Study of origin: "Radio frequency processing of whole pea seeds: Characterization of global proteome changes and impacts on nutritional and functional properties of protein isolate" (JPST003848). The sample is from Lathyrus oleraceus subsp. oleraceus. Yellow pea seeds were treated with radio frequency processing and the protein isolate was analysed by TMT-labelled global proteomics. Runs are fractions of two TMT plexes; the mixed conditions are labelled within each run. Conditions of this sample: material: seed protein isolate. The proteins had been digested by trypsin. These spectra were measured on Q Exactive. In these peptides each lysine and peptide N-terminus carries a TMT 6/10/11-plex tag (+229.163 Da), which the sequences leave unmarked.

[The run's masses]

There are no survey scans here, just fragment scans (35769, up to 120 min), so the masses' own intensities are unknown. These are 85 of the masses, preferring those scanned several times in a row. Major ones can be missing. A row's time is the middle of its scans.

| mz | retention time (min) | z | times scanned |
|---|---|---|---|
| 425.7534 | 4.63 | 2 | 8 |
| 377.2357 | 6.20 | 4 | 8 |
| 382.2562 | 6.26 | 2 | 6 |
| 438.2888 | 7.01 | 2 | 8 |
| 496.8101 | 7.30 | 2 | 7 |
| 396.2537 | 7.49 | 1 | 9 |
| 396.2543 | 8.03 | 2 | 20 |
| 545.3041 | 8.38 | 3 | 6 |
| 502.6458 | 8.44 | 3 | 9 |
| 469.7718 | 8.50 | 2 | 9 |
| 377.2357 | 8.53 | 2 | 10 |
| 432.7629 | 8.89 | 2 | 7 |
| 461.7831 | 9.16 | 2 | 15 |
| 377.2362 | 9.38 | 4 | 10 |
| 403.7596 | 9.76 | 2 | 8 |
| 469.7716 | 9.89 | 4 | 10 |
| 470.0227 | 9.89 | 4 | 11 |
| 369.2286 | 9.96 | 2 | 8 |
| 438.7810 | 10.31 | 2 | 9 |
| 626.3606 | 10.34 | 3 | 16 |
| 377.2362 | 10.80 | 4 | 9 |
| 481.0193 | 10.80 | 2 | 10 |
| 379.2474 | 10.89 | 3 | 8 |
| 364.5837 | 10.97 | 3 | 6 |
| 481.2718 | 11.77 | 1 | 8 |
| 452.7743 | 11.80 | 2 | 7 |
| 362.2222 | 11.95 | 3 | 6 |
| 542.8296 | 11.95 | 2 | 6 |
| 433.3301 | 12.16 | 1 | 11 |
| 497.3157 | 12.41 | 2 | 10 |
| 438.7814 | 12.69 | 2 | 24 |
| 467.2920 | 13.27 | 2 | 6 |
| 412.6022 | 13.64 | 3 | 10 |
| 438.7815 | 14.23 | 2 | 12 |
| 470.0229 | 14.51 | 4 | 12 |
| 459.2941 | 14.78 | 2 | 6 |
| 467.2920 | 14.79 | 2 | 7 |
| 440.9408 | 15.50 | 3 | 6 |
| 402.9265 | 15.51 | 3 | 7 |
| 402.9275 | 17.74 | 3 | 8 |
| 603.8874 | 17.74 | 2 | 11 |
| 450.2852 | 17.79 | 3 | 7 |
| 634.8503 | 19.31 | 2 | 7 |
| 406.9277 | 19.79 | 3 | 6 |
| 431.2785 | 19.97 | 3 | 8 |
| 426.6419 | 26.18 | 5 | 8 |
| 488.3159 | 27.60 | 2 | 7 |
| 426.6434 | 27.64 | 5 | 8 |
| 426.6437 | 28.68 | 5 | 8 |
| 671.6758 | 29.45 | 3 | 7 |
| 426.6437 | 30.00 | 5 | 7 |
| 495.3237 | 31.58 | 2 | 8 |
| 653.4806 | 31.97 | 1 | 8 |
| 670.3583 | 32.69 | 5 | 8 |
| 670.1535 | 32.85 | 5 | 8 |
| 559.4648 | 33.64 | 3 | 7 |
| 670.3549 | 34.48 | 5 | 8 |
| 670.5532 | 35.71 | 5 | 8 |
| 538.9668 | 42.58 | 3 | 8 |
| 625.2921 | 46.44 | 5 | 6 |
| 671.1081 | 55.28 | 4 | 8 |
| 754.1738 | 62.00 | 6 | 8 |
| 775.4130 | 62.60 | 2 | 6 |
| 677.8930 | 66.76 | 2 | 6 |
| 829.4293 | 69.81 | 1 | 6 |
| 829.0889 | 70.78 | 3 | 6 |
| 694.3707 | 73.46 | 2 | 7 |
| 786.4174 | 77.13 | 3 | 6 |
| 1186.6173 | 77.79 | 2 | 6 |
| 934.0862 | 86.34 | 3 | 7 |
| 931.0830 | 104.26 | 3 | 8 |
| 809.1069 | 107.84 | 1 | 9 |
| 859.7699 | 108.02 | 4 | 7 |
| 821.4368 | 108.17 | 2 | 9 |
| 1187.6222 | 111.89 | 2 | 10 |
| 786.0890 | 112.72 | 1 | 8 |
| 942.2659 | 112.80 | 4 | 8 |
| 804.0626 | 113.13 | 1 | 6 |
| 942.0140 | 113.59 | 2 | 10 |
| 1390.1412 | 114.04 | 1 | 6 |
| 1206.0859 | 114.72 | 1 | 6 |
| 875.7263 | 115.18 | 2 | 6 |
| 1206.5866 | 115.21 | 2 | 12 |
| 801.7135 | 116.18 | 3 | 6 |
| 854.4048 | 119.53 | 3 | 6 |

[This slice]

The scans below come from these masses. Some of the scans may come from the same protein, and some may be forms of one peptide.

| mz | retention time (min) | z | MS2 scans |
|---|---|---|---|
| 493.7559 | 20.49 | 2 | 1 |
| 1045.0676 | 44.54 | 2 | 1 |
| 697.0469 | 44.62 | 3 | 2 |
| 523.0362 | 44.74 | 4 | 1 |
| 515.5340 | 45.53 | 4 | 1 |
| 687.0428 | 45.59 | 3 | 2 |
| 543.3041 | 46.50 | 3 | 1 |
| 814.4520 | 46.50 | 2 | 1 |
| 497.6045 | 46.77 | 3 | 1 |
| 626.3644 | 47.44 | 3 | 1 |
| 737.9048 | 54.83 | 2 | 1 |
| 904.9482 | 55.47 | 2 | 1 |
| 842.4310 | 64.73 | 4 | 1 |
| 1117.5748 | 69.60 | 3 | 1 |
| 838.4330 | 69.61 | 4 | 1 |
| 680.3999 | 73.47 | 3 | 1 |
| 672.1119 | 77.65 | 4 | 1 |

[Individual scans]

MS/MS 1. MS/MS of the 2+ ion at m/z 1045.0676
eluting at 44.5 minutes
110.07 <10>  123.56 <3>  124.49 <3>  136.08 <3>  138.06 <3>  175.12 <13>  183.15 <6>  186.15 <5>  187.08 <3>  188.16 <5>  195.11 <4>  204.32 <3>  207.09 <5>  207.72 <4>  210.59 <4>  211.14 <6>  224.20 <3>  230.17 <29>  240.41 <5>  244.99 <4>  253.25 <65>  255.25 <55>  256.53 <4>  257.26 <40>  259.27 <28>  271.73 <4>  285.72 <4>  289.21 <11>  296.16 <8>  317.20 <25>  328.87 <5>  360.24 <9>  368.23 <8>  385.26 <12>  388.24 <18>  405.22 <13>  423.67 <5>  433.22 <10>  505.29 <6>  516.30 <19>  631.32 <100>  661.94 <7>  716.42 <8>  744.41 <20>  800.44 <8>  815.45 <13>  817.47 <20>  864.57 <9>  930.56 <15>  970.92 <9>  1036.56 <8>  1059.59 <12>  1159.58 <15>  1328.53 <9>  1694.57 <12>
Sequences that fit:
1) SAQDIANTELPPTHPIR 99%
Marked peaks: y1 (175.12), y3 (385.26), y7 (817.47), y9 (1059.59), b1 (317.20), b2 (388.24), b3 (516.30), b4 (631.32), b5 (744.41), b6 (815.45), b9 (1159.58), y3-NH3 (368.23), y4-NH3 (505.29), y7-NH3 (800.44), a1 (289.21), a2 (360.24), a5 (716.42), precursor-NH3²⁺ (1036.56), LP-CO internal (183.15), PP internal (195.11), LP internal (211.14), PPT internal (296.16), PPTH internal (433.22), imm(H) (110.07), intact tag (230.17)

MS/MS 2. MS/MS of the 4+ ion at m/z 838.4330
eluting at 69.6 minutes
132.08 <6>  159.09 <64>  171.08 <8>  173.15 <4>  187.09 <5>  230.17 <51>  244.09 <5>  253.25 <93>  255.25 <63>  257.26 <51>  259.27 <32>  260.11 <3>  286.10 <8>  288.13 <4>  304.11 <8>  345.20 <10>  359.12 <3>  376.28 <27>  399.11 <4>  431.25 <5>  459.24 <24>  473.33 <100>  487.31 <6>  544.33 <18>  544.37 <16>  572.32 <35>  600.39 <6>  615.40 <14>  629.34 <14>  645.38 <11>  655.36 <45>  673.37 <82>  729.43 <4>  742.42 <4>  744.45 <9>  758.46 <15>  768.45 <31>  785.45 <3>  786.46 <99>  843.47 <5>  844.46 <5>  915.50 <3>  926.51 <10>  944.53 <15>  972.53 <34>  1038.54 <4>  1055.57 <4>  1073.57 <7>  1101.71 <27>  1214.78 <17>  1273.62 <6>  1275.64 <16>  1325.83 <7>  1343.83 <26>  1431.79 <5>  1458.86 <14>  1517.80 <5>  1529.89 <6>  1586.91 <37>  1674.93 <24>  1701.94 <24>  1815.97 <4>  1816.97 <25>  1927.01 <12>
Sequences that fit:
1) DNLTLWTSDMQDDGADEIKEAAPK 99%
Marked peaks: y1 (376.28), y2 (473.33), y3 (544.37), y4 (615.40), y5 (744.45), y6 (1101.71), y7 (1214.78), y8 (1343.83), y9 (1458.86), y10 (1529.89), y11 (1586.91), y12 (1701.94), y13 (1816.97), y15²⁺ (1038.54), b1 (345.20), b2 (459.24), b3 (572.32), b4 (673.37), b5 (786.46), b6 (972.53), b7 (1073.57), b9 (1275.64), y8-H2O (1325.83), y11-NH3²⁺ (785.45), y14-H2O (1927.01), b4-H2O (655.36), b5-H2O (768.45), b7-H2O (1055.57), a2 (431.25), a3 (544.33), a4 (645.38), a5 (758.46), QD internal (244.09), MQ internal (260.11), TSD-H2O internal (286.10), WT internal (288.13), TSD internal (304.11), QDD internal (359.12), KE internal (487.31), EIK internal (600.39), EIKE internal (729.43), imm(W) (159.09), intact tag (230.17)

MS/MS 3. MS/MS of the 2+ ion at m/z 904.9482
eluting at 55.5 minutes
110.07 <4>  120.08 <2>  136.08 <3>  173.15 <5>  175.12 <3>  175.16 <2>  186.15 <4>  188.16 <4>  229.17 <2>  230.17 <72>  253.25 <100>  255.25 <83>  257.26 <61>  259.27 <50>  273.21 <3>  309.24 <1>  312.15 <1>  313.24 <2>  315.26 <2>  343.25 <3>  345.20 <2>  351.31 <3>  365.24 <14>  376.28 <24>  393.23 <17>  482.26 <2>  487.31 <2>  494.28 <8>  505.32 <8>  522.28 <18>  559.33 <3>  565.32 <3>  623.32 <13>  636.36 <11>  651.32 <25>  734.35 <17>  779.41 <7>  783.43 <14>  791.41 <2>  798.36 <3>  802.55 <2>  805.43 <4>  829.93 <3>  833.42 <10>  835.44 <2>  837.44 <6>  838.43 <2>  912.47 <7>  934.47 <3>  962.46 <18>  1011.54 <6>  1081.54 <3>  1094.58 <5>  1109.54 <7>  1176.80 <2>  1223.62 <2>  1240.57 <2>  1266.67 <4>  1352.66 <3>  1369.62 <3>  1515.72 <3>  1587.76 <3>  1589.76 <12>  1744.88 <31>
Sequences that fit:
1) YEEM(+15.99)VEFMEK 99%
Marked peaks: y1 (376.28), y2 (505.32), y3 (636.36), y4 (783.43), y5 (912.47), y6 (1011.54), b1 (393.23), b2 (522.28), b3 (651.32), b4 (798.36), y2-H2O (487.31), y7-CH4SO (1094.58), y8-CH4SO (1223.62), y9-CH4SO (1352.66), b4-CH4SO (734.35), b5-CH4SO (833.42), b6-CH4SO (962.46), b7-CH4SO (1109.54), b8-CH4SO (1240.57), b9-CH4SO (1369.62), a1 (365.24), a2 (494.28), a3 (623.32), imm(F) (120.08), imm(Y) (136.08), intact tag (230.17)

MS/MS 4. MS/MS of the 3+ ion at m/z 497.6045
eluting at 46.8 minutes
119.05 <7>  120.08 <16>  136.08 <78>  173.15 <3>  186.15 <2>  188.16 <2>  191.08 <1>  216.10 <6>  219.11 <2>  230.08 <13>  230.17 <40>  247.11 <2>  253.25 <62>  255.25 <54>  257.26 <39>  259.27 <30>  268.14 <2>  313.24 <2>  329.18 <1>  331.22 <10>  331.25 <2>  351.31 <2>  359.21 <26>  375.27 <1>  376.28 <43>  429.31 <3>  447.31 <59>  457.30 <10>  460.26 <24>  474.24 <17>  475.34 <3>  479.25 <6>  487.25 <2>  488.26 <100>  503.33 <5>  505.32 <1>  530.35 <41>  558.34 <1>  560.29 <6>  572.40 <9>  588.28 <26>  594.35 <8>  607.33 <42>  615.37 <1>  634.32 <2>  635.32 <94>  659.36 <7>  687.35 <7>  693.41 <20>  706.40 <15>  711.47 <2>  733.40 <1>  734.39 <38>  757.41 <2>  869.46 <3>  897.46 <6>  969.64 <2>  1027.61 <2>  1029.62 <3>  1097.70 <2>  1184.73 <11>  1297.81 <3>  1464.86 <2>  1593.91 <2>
Sequences that fit:
1) EEFVYM(+15.99)AK 99%
Marked peaks: y1 (376.28), y2 (447.31), y3 (594.35), y4 (757.41), b1 (359.21), b2 (488.26), b3 (635.32), b4 (734.39), b5 (897.46), y2-H2O (429.31), y3-CH4SO (530.35), y4-CH4SO (693.41), a1 (331.22), a2 (460.26), a3 (607.33), a4 (706.40), a5 (869.46), imm(F) (120.08), imm(Y) (136.08), intact tag (230.17)
Likely interfering peptide: EDNVISQIQRPVK/4 at m/z 496.80, with b2 (474.24), y2 (475.34), y3 (572.40), b3 (588.28), b4 (687.35), y6 (969.64), y7 (1097.70), y8 (1184.73), y9 (1297.81)

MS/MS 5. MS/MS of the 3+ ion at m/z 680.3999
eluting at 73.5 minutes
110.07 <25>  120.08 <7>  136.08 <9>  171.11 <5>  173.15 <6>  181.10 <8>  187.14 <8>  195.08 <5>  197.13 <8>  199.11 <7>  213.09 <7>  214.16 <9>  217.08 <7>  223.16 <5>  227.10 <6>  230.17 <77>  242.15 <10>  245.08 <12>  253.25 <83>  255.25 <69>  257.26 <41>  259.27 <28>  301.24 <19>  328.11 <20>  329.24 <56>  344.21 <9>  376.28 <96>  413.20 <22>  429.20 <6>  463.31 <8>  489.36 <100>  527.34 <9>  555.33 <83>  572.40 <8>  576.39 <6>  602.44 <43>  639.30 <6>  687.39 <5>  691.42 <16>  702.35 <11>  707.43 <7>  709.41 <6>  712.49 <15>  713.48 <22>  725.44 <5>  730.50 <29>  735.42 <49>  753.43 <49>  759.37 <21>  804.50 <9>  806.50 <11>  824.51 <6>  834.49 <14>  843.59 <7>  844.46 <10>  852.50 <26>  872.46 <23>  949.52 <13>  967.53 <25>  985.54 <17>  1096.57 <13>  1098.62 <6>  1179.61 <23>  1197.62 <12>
Sequences that fit:
1) LEDDGILLHIDLSK 99%
Marked peaks: y1 (376.28), y2 (463.31), y3 (576.39), y4 (691.42), y5 (804.50), b4 (702.35), b5 (759.37), b6 (872.46), b7 (985.54), b8 (1098.62), y2-H2O²⁺ (223.16), b7-H2O (967.53), a6 (844.46), imm(H) (110.07), intact tag (230.17)
Likely interfering peptide: VPEPTVDETIQILK/3 at m/z 680.74, with y2 (489.36), b3 (555.33), y3 (602.44), y4 (730.50), b5 (753.43), y5 (843.59), b6 (852.50), b8 (1096.57), b9 (1197.62)

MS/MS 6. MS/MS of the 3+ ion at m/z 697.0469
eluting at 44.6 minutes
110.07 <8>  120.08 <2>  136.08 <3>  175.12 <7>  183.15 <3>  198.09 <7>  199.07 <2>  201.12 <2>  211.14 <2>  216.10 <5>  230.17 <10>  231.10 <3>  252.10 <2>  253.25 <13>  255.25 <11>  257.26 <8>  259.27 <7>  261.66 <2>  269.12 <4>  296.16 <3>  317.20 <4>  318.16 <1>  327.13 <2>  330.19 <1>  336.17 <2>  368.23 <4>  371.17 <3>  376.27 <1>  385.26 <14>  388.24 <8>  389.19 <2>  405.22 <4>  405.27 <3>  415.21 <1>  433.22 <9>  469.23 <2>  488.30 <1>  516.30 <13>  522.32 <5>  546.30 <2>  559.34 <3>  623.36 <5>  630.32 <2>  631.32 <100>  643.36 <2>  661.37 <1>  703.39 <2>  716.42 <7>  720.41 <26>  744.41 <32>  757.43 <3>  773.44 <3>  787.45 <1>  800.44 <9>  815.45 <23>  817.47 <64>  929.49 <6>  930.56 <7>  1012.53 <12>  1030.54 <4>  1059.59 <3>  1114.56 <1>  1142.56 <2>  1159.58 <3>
The same neutral mass as scan 1, in a different charge state and at about the same time. The peaks in common include scan 1's b4, b5, b6, b9, y1, y3, y7 and y9.
Sequences that fit:
1) SAQDIANTELPPTHPIR 99%
Marked peaks: y1 (175.12), y3 (385.26), y4 (522.32), y4²⁺ (261.66), y5 (623.36), y6 (720.41), y7 (817.47), y9 (1059.59), b1 (317.20), b2 (388.24), b3 (516.30), b4 (631.32), b5 (744.41), b6 (815.45), b7 (929.49), b8 (1030.54), b9 (1159.58), y3-NH3 (368.23), y6-NH3 (703.39), y7-NH3 (800.44), b8-H2O (1012.53), a3 (488.30), a5 (716.42), a6 (787.45), LP-CO internal (183.15), NT-H2O internal (198.09), LP internal (211.14), NT internal (216.10), TE internal (231.10), PPT internal (296.16), PTH-H2O internal (318.16), PTH internal (336.17), PPTH internal (433.22), PTHPI internal (546.30), PPTHPI internal (643.36), imm(H) (110.07), intact tag (230.17)

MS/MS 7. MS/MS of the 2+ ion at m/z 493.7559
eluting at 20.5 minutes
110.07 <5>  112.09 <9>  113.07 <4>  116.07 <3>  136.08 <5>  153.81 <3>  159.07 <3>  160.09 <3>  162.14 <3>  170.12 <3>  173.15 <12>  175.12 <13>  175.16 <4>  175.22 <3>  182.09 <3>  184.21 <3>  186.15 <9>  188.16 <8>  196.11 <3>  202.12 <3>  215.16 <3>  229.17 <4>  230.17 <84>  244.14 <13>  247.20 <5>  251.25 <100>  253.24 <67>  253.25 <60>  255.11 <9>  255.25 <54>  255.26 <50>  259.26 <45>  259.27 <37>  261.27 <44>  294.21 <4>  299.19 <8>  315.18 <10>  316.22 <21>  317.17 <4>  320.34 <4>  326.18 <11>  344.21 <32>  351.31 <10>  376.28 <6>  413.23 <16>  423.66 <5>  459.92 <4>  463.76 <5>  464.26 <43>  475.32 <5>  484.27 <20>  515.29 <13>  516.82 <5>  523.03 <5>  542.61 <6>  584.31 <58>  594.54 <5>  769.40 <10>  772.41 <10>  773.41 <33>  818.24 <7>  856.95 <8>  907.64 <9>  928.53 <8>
Sequences that fit: not identified

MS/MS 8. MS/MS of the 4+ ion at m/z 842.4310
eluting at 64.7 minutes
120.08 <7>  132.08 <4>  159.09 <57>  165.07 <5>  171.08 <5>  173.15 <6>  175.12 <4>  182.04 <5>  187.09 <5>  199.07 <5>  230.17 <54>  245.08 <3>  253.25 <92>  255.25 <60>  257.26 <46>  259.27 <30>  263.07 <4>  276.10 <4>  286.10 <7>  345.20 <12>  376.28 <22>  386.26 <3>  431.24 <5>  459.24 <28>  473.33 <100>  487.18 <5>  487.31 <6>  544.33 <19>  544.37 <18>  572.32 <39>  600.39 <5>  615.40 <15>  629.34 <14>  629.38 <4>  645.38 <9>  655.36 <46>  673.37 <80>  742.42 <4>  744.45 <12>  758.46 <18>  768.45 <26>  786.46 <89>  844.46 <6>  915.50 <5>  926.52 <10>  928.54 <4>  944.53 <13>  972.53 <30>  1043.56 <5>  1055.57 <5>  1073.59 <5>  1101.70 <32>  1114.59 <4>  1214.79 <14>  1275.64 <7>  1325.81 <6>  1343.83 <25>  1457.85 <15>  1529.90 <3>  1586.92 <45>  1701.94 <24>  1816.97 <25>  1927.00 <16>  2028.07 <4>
Relative to scan 2, this peptide measures about 15.99 Da heavier. The peaks in common include that scan's y5, y6, y7, y8, y10, y11, y12 and y13.
Sequences that fit:
1) DNLTLWTSDM(+15.99)QDDGADEIKEAAPK 99%
Marked peaks: y1 (376.28), y2 (473.33), y3 (544.37), y4 (615.40), y5 (744.45), y6 (1101.70), y7 (1214.79), y8 (1343.83), y10 (1529.90), y11 (1586.92), y12 (1701.94), y13 (1816.97), b1 (345.20), b2 (459.24), b3 (572.32), b4 (673.37), b5 (786.46), b6 (972.53), b7 (1073.59), b9 (1275.64), y8-H2O (1325.81), y14-H2O (1927.00), y15-CH4SO (2028.07), b4-H2O (655.36), b5-H2O (768.45), b7-H2O (1055.57), a2 (431.24), a3 (544.33), a4 (645.38), a5 (758.46), a6 (944.53), DE internal (245.08), DM(+15.99) internal (263.07), M(+15.99)Q internal (276.10), KE internal (487.31), EIK internal (600.39), KEAA internal (629.38), imm(W) (159.09), intact tag (230.17)

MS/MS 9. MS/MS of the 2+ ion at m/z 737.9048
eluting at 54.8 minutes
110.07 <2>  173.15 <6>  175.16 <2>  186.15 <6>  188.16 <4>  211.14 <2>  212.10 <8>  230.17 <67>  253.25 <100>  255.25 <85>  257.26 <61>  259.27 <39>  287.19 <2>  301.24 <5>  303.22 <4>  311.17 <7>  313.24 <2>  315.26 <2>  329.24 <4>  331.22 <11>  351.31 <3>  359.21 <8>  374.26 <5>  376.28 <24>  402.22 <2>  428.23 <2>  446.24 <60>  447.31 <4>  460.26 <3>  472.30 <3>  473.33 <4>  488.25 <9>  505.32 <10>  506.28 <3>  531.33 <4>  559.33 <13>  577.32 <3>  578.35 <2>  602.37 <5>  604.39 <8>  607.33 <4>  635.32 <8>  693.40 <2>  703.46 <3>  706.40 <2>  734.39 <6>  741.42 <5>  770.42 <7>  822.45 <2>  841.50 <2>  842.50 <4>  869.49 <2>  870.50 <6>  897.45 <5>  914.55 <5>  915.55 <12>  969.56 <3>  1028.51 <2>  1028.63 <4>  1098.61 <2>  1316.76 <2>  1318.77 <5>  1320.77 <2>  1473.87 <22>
Against scan 4, the neutral mass is about 16.00 Da lighter. Recurring here: scan 4's b1, b2, b3, b4, b5, y1 and y2. Shifted by that mass: that scan's y3 to 578.35, y4 to 741.42.
Sequences that fit:
1) EEFVYMAK 90%
Marked peaks: y1 (376.28), y2 (447.31), y3 (578.35), y4 (741.42), b1 (359.21), b2 (488.25), b3 (635.32), b4 (734.39), b5 (897.45), a1 (331.22), a2 (460.26), a3 (607.33), a4 (706.40), intact tag (230.17)

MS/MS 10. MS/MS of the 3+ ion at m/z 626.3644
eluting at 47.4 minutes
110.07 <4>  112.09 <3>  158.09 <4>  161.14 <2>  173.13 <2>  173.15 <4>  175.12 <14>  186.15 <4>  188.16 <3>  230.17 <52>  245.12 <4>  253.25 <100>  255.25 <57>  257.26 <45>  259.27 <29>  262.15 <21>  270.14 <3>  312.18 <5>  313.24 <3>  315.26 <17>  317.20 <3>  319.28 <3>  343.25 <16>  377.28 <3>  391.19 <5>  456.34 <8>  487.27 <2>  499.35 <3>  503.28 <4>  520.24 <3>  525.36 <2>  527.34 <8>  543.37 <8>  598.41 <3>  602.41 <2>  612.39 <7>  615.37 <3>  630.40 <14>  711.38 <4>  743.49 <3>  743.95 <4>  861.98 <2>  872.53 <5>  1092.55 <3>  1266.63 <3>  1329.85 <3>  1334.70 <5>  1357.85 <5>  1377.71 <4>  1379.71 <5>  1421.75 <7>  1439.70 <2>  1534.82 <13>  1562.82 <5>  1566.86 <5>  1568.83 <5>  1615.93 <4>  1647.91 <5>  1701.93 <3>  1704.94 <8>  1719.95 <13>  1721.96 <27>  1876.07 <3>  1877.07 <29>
Sequences that fit:
1) IISSIEQKEESR 99%
Marked peaks: y1 (175.12), y2 (262.15), y3 (391.19), y4 (520.24), y6²⁺ (503.28), y9 (1334.70), y10 (1421.75), y10²⁺ (711.38), y11 (1534.82), b1 (343.25), b2 (456.34), b3 (543.37), b4 (630.40), b5 (743.49), b6 (872.53), b8 (1357.85), b9²⁺ (743.95), b10 (1615.93), y1-NH3 (158.09), y2-NH3 (245.12), b3-H2O (525.36), b4-H2O (612.39), a1 (315.26), a4 (602.41), a8 (1329.85), precursor (1877.07), EQK internal (615.37), imm(R-NH3) (112.09), intact tag (230.17)

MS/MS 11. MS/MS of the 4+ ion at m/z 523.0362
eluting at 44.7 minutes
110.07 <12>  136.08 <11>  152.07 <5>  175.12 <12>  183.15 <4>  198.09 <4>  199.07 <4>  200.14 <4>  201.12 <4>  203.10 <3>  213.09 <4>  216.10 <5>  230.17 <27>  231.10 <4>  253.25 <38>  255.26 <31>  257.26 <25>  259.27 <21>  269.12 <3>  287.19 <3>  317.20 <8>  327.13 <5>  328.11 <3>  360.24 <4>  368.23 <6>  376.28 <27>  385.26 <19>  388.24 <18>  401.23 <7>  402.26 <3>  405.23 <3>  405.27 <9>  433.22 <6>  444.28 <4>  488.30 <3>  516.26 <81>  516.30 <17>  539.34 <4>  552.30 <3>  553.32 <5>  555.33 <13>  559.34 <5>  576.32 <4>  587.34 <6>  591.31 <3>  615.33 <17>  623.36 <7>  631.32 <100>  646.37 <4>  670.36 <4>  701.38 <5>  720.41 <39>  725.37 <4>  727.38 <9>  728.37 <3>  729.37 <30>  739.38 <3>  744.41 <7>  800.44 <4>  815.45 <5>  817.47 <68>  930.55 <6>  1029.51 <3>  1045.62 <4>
Same neutral mass as scan 6, at another charge and at about the same time. Recurring here: scan 6's b4, b5, b6, y1, y3, y5, y6 and y7.
Sequences that fit:
1) SAQDIANTELPPTHPIR 99%
Marked peaks: y1 (175.12), y3 (385.26), y5 (623.36), y6 (720.41), y7 (817.47), y8 (930.55), b1 (317.20), b2 (388.24), b3 (516.30), b4 (631.32), b5 (744.41), b6 (815.45), y3-NH3 (368.23), y7-NH3 (800.44), b5-NH3 (727.38), a2 (360.24), a3 (488.30), NT-H2O internal (198.09), TE-CO internal (203.10), TE-H2O internal (213.09), NT internal (216.10), TE internal (231.10), PPTH internal (433.22), intact tag (230.17)

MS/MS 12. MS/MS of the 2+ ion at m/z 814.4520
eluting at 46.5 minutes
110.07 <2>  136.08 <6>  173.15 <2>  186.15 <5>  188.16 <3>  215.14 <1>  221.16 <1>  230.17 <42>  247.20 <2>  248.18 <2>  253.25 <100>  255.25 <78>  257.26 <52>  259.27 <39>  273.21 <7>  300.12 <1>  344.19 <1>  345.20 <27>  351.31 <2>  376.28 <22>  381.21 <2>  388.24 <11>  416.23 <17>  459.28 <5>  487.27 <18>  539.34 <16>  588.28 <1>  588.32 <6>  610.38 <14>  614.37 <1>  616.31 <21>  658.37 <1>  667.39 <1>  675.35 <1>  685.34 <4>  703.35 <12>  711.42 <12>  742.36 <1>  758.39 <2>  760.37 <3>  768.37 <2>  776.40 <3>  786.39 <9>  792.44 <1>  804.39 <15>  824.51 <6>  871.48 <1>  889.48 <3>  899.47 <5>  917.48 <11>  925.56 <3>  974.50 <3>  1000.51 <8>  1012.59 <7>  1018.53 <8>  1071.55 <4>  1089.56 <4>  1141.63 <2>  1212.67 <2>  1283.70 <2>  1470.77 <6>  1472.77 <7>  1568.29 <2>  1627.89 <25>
Sequences that fit:
1) DAAESTLTAYK 99%
Marked peaks: y1 (376.28), y2 (539.34), y3 (610.38), y4 (711.42), y5 (824.51), y6 (925.56), y7 (1012.59), y8 (1141.63), y9 (1212.67), y10 (1283.70), b1 (345.20), b2 (416.23), b3 (487.27), b4 (616.31), b5 (703.35), b6 (804.39), b7 (917.48), b8 (1018.53), b9 (1089.56), b5-H2O (685.34), b6-H2O (786.39), b7-H2O (899.47), b8-H2O (1000.51), b9-H2O (1071.55), a2 (388.24), a3 (459.28), a4 (588.32), a5 (675.35), a6 (776.40), a7 (889.48), precursor (1627.89), imm(Y) (136.08), intact tag (230.17)

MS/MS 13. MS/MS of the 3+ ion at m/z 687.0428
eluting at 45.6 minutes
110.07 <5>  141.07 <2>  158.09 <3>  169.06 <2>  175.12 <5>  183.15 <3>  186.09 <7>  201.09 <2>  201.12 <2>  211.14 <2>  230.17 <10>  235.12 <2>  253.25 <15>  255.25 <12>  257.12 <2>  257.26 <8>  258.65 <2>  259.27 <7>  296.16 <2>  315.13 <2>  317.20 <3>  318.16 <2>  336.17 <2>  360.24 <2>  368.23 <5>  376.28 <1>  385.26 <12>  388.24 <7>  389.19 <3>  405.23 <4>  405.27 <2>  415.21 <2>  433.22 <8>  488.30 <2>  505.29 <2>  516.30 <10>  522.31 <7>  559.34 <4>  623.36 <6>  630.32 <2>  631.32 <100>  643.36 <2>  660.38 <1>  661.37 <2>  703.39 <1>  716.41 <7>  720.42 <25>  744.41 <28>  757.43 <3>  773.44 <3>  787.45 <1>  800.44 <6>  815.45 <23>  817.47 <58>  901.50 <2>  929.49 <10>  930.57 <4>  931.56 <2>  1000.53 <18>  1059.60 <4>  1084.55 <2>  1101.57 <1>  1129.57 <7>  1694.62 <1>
Sequences that fit:
1) SAQDIANAELPPTHPIR 99%
Marked peaks: y1 (175.12), y3 (385.26), y4 (522.31), y5 (623.36), y6 (720.42), y7 (817.47), y9 (1059.60), b1 (317.20), b2 (388.24), b3 (516.30), b4 (631.32), b5 (744.41), b6 (815.45), b7 (929.49), b8 (1000.53), b9 (1129.57), y1-NH3 (158.09), y3-NH3 (368.23), y4-NH3 (505.29), y6-NH3 (703.39), y7-NH3 (800.44), a2 (360.24), a3 (488.30), a5 (716.41), a6 (787.45), a7 (901.50), a9 (1101.57), LP-CO internal (183.15), AN internal (186.09), AE internal (201.09), LP internal (211.14), HP internal (235.12), ANA internal (257.12), PPT internal (296.16), AQD internal (315.13), PTH-H2O internal (318.16), PTH internal (336.17), PPTH internal (433.22), PPTHPI internal (643.36), imm(H) (110.07), intact tag (230.17)

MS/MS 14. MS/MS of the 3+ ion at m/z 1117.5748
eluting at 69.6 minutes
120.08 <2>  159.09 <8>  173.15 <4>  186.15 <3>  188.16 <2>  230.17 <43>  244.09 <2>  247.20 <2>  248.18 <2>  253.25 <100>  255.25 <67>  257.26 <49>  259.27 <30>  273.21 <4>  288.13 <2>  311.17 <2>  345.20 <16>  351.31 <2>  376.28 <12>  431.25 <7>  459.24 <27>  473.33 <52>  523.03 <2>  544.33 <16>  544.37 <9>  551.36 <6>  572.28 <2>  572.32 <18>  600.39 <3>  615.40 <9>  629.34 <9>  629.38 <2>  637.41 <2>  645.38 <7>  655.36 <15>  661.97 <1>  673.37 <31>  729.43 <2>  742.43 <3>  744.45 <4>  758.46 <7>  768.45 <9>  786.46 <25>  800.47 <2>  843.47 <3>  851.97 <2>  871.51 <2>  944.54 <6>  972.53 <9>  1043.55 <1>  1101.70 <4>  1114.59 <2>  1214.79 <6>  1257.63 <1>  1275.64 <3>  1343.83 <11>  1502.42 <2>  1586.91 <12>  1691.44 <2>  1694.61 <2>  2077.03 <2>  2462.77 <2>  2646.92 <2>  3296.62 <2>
Same neutral mass as scan 2, at another charge and at about the same time. Recurring here: that scan's y2, y3, y4, y5, y6, y7, y8 and y11.
Sequences that fit:
1) DNLTLWTSDMQDDGADEIKEAAPK 99%
Marked peaks: y1 (376.28), y2 (473.33), y3 (544.37), y4 (615.40), y5 (744.45), y6 (1101.70), y6²⁺ (551.36), y7 (1214.79), y8 (1343.83), y11 (1586.91), b1 (345.20), b2 (459.24), b3 (572.32), b4 (673.37), b5 (786.46), b6 (972.53), b9 (1275.64), b4-H2O (655.36), b5-H2O (768.45), b9-H2O (1257.63), a2 (431.25), a3 (544.33), a4 (645.38), a5 (758.46), a6 (944.54), QD internal (244.09), WT internal (288.13), EIK internal (600.39), KEAA internal (629.38), EIKE internal (729.43), imm(W) (159.09), intact tag (230.17)

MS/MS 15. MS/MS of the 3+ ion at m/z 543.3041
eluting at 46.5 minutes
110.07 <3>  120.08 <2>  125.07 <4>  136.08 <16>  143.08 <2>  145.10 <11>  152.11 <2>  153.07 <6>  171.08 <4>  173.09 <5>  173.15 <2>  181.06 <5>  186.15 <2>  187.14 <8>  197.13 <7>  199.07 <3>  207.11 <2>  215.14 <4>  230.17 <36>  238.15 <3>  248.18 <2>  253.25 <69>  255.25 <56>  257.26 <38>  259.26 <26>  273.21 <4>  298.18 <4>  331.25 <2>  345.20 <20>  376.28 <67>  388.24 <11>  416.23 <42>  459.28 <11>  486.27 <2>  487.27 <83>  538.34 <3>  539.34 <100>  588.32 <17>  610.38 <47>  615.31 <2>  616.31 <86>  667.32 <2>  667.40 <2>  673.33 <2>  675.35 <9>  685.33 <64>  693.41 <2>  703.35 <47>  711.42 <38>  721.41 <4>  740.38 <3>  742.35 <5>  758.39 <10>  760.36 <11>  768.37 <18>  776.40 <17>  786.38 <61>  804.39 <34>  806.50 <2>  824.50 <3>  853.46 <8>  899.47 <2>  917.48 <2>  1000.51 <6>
The same neutral mass as scan 12, in a different charge state and at about the same time. Recurring here: that scan's b5, b6, b7, y1, y2, y3, y4 and y5.
Sequences that fit:
1) DAAESTLTAYK 99%
Marked peaks: y1 (376.28), y2 (539.34), y3 (610.38), y4 (711.42), y5 (824.50), b1 (345.20), b2 (416.23), b3 (487.27), b4 (616.31), b5 (703.35), b6 (804.39), b7 (917.48), y4-H2O (693.41), y5-H2O (806.50), b5-H2O (685.33), b6-H2O (786.38), b7-H2O (899.47), b8-H2O (1000.51), a2 (388.24), a3 (459.28), a4 (588.32), a5 (675.35), a6 (776.40), AA internal (143.08), TA-CO internal (145.10), TA internal (173.09), TL-CO internal (187.14), TL-H2O internal (197.13), TL internal (215.14), imm(Y) (136.08), intact tag (230.17)

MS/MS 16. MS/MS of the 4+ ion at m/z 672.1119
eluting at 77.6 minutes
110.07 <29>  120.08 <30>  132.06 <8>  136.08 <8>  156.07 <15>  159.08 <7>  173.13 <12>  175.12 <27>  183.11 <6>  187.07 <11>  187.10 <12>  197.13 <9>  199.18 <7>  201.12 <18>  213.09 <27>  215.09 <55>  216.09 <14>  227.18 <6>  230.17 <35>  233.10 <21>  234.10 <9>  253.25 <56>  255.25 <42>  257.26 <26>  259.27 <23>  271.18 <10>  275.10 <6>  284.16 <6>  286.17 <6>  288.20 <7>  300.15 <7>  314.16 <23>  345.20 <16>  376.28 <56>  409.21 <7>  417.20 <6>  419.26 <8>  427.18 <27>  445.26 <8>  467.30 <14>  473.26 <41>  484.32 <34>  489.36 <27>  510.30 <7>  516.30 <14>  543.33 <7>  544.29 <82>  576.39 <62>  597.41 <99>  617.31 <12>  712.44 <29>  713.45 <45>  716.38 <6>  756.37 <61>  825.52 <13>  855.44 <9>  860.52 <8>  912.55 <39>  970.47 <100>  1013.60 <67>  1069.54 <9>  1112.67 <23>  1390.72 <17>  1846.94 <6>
Sequences that fit:
1) DQAPDVDVLLADADGTFHSIK 99%
Marked peaks: y1 (376.28), y2 (489.36), y3 (576.39), y4 (713.45), y5 (860.52), y11 (1390.72), b1 (345.20), b2 (473.26), b3 (544.29), b5 (756.37), b6 (855.44), b7 (970.47), b8 (1069.54), a2 (445.26), a3 (516.30), LAD internal (300.15), PDVD internal (427.18), imm(F) (120.08), intact tag (230.17)

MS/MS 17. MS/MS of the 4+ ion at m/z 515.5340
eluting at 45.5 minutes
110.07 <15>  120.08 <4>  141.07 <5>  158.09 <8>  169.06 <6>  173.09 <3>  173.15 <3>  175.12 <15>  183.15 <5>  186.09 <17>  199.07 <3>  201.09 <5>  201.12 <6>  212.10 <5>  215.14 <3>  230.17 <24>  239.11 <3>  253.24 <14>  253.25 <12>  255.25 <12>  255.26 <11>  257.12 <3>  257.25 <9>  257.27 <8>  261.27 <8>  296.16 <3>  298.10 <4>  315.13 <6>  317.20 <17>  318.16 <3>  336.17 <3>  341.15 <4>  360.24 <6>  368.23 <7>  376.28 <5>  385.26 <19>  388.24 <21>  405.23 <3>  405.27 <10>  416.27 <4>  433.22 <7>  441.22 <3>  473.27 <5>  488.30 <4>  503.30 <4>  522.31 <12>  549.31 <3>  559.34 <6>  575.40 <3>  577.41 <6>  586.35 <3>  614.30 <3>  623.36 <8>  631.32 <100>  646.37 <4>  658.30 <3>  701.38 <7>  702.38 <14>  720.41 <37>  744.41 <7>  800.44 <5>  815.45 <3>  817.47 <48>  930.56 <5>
The same neutral mass as scan 13, in a different charge state and at about the same time. The peaks in common include scan 13's b5, b6, y1, y3, y4, y5, y6 and y7.
Sequences that fit:
1) SAQDIANAELPPTHPIR 99%
Marked peaks: y1 (175.12), y3 (385.26), y4 (522.31), y5 (623.36), y6 (720.41), y7 (817.47), y8 (930.56), b1 (317.20), b2 (388.24), b4 (631.32), b5 (744.41), b6 (815.45), y1-NH3 (158.09), y3-NH3 (368.23), y7-NH3 (800.44), b4-NH3 (614.30), a2 (360.24), a3 (488.30), AE-CO internal (173.09), AN internal (186.09), AE internal (201.09), TH internal (239.11), ANA internal (257.12), PPT internal (296.16), AQD internal (315.13), PTH-H2O internal (318.16), PTH internal (336.17), PPTH internal (433.22), imm(H) (110.07), intact tag (230.17)

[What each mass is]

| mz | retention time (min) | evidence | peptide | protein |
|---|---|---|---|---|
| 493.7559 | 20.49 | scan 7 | unassigned | - |
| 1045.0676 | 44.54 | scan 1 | SAQDIANTELPPTHPIR | a variant or close relative of 14-3-3-like protein (P46266) |
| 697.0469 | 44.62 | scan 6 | SAQDIANTELPPTHPIR | a variant or close relative of 14-3-3-like protein (P46266) |
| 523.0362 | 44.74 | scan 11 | SAQDIANTELPPTHPIR | a variant or close relative of 14-3-3-like protein (P46266) |
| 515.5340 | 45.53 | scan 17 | SAQDIANAELPPTHPIR | 14-3-3-like protein (P46266) |
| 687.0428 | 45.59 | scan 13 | SAQDIANAELPPTHPIR | 14-3-3-like protein (P46266) |
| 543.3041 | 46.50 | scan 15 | DAAESTLTAYK | a variant or close relative of 14-3-3-like protein (P46266) |
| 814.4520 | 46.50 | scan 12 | DAAESTLTAYK | a variant or close relative of 14-3-3-like protein (P46266) |
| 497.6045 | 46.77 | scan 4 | EEFVYM(+15.99)AK | a variant or close relative of 14-3-3-like protein (P46266) |
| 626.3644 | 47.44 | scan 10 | IISSIEQKEESR | 14-3-3-like protein (P46266) |
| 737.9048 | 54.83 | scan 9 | EEFVYMAK | a variant or close relative of 14-3-3-like protein (P46266) |
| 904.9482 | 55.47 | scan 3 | YEEM(+15.99)VEFMEK | 14-3-3-like protein (P46266) |
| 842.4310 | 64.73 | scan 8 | DNLTLWTSDM(+15.99)QDDGADEIKEAAPK | 14-3-3-like protein (P46266) |
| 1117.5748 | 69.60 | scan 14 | DNLTLWTSDMQDDGADEIKEAAPK | 14-3-3-like protein (P46266) |
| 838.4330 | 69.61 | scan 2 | DNLTLWTSDMQDDGADEIKEAAPK | 14-3-3-like protein (P46266) |
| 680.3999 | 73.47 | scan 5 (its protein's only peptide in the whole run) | LEDDGILLHIDLSK | phosphoribosylformylglycinamidine synthase (A0A9D4VG90) (rests on one peptide) |
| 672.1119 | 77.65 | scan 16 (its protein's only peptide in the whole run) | DQAPDVDVLLADADGTFHSIK | Dolichyl-diphosphooligosaccharide--protein glycosyltransferase subunit 2 (A0A9D5B1D2) (rests on one peptide) |

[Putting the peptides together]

- Scans 1, 2, 3, 4, 6, 8, 9, 10, 11, 12, 13, 14, 15 and 17: 7 peptides of 14-3-3-like protein (P46266) or of its close relatives.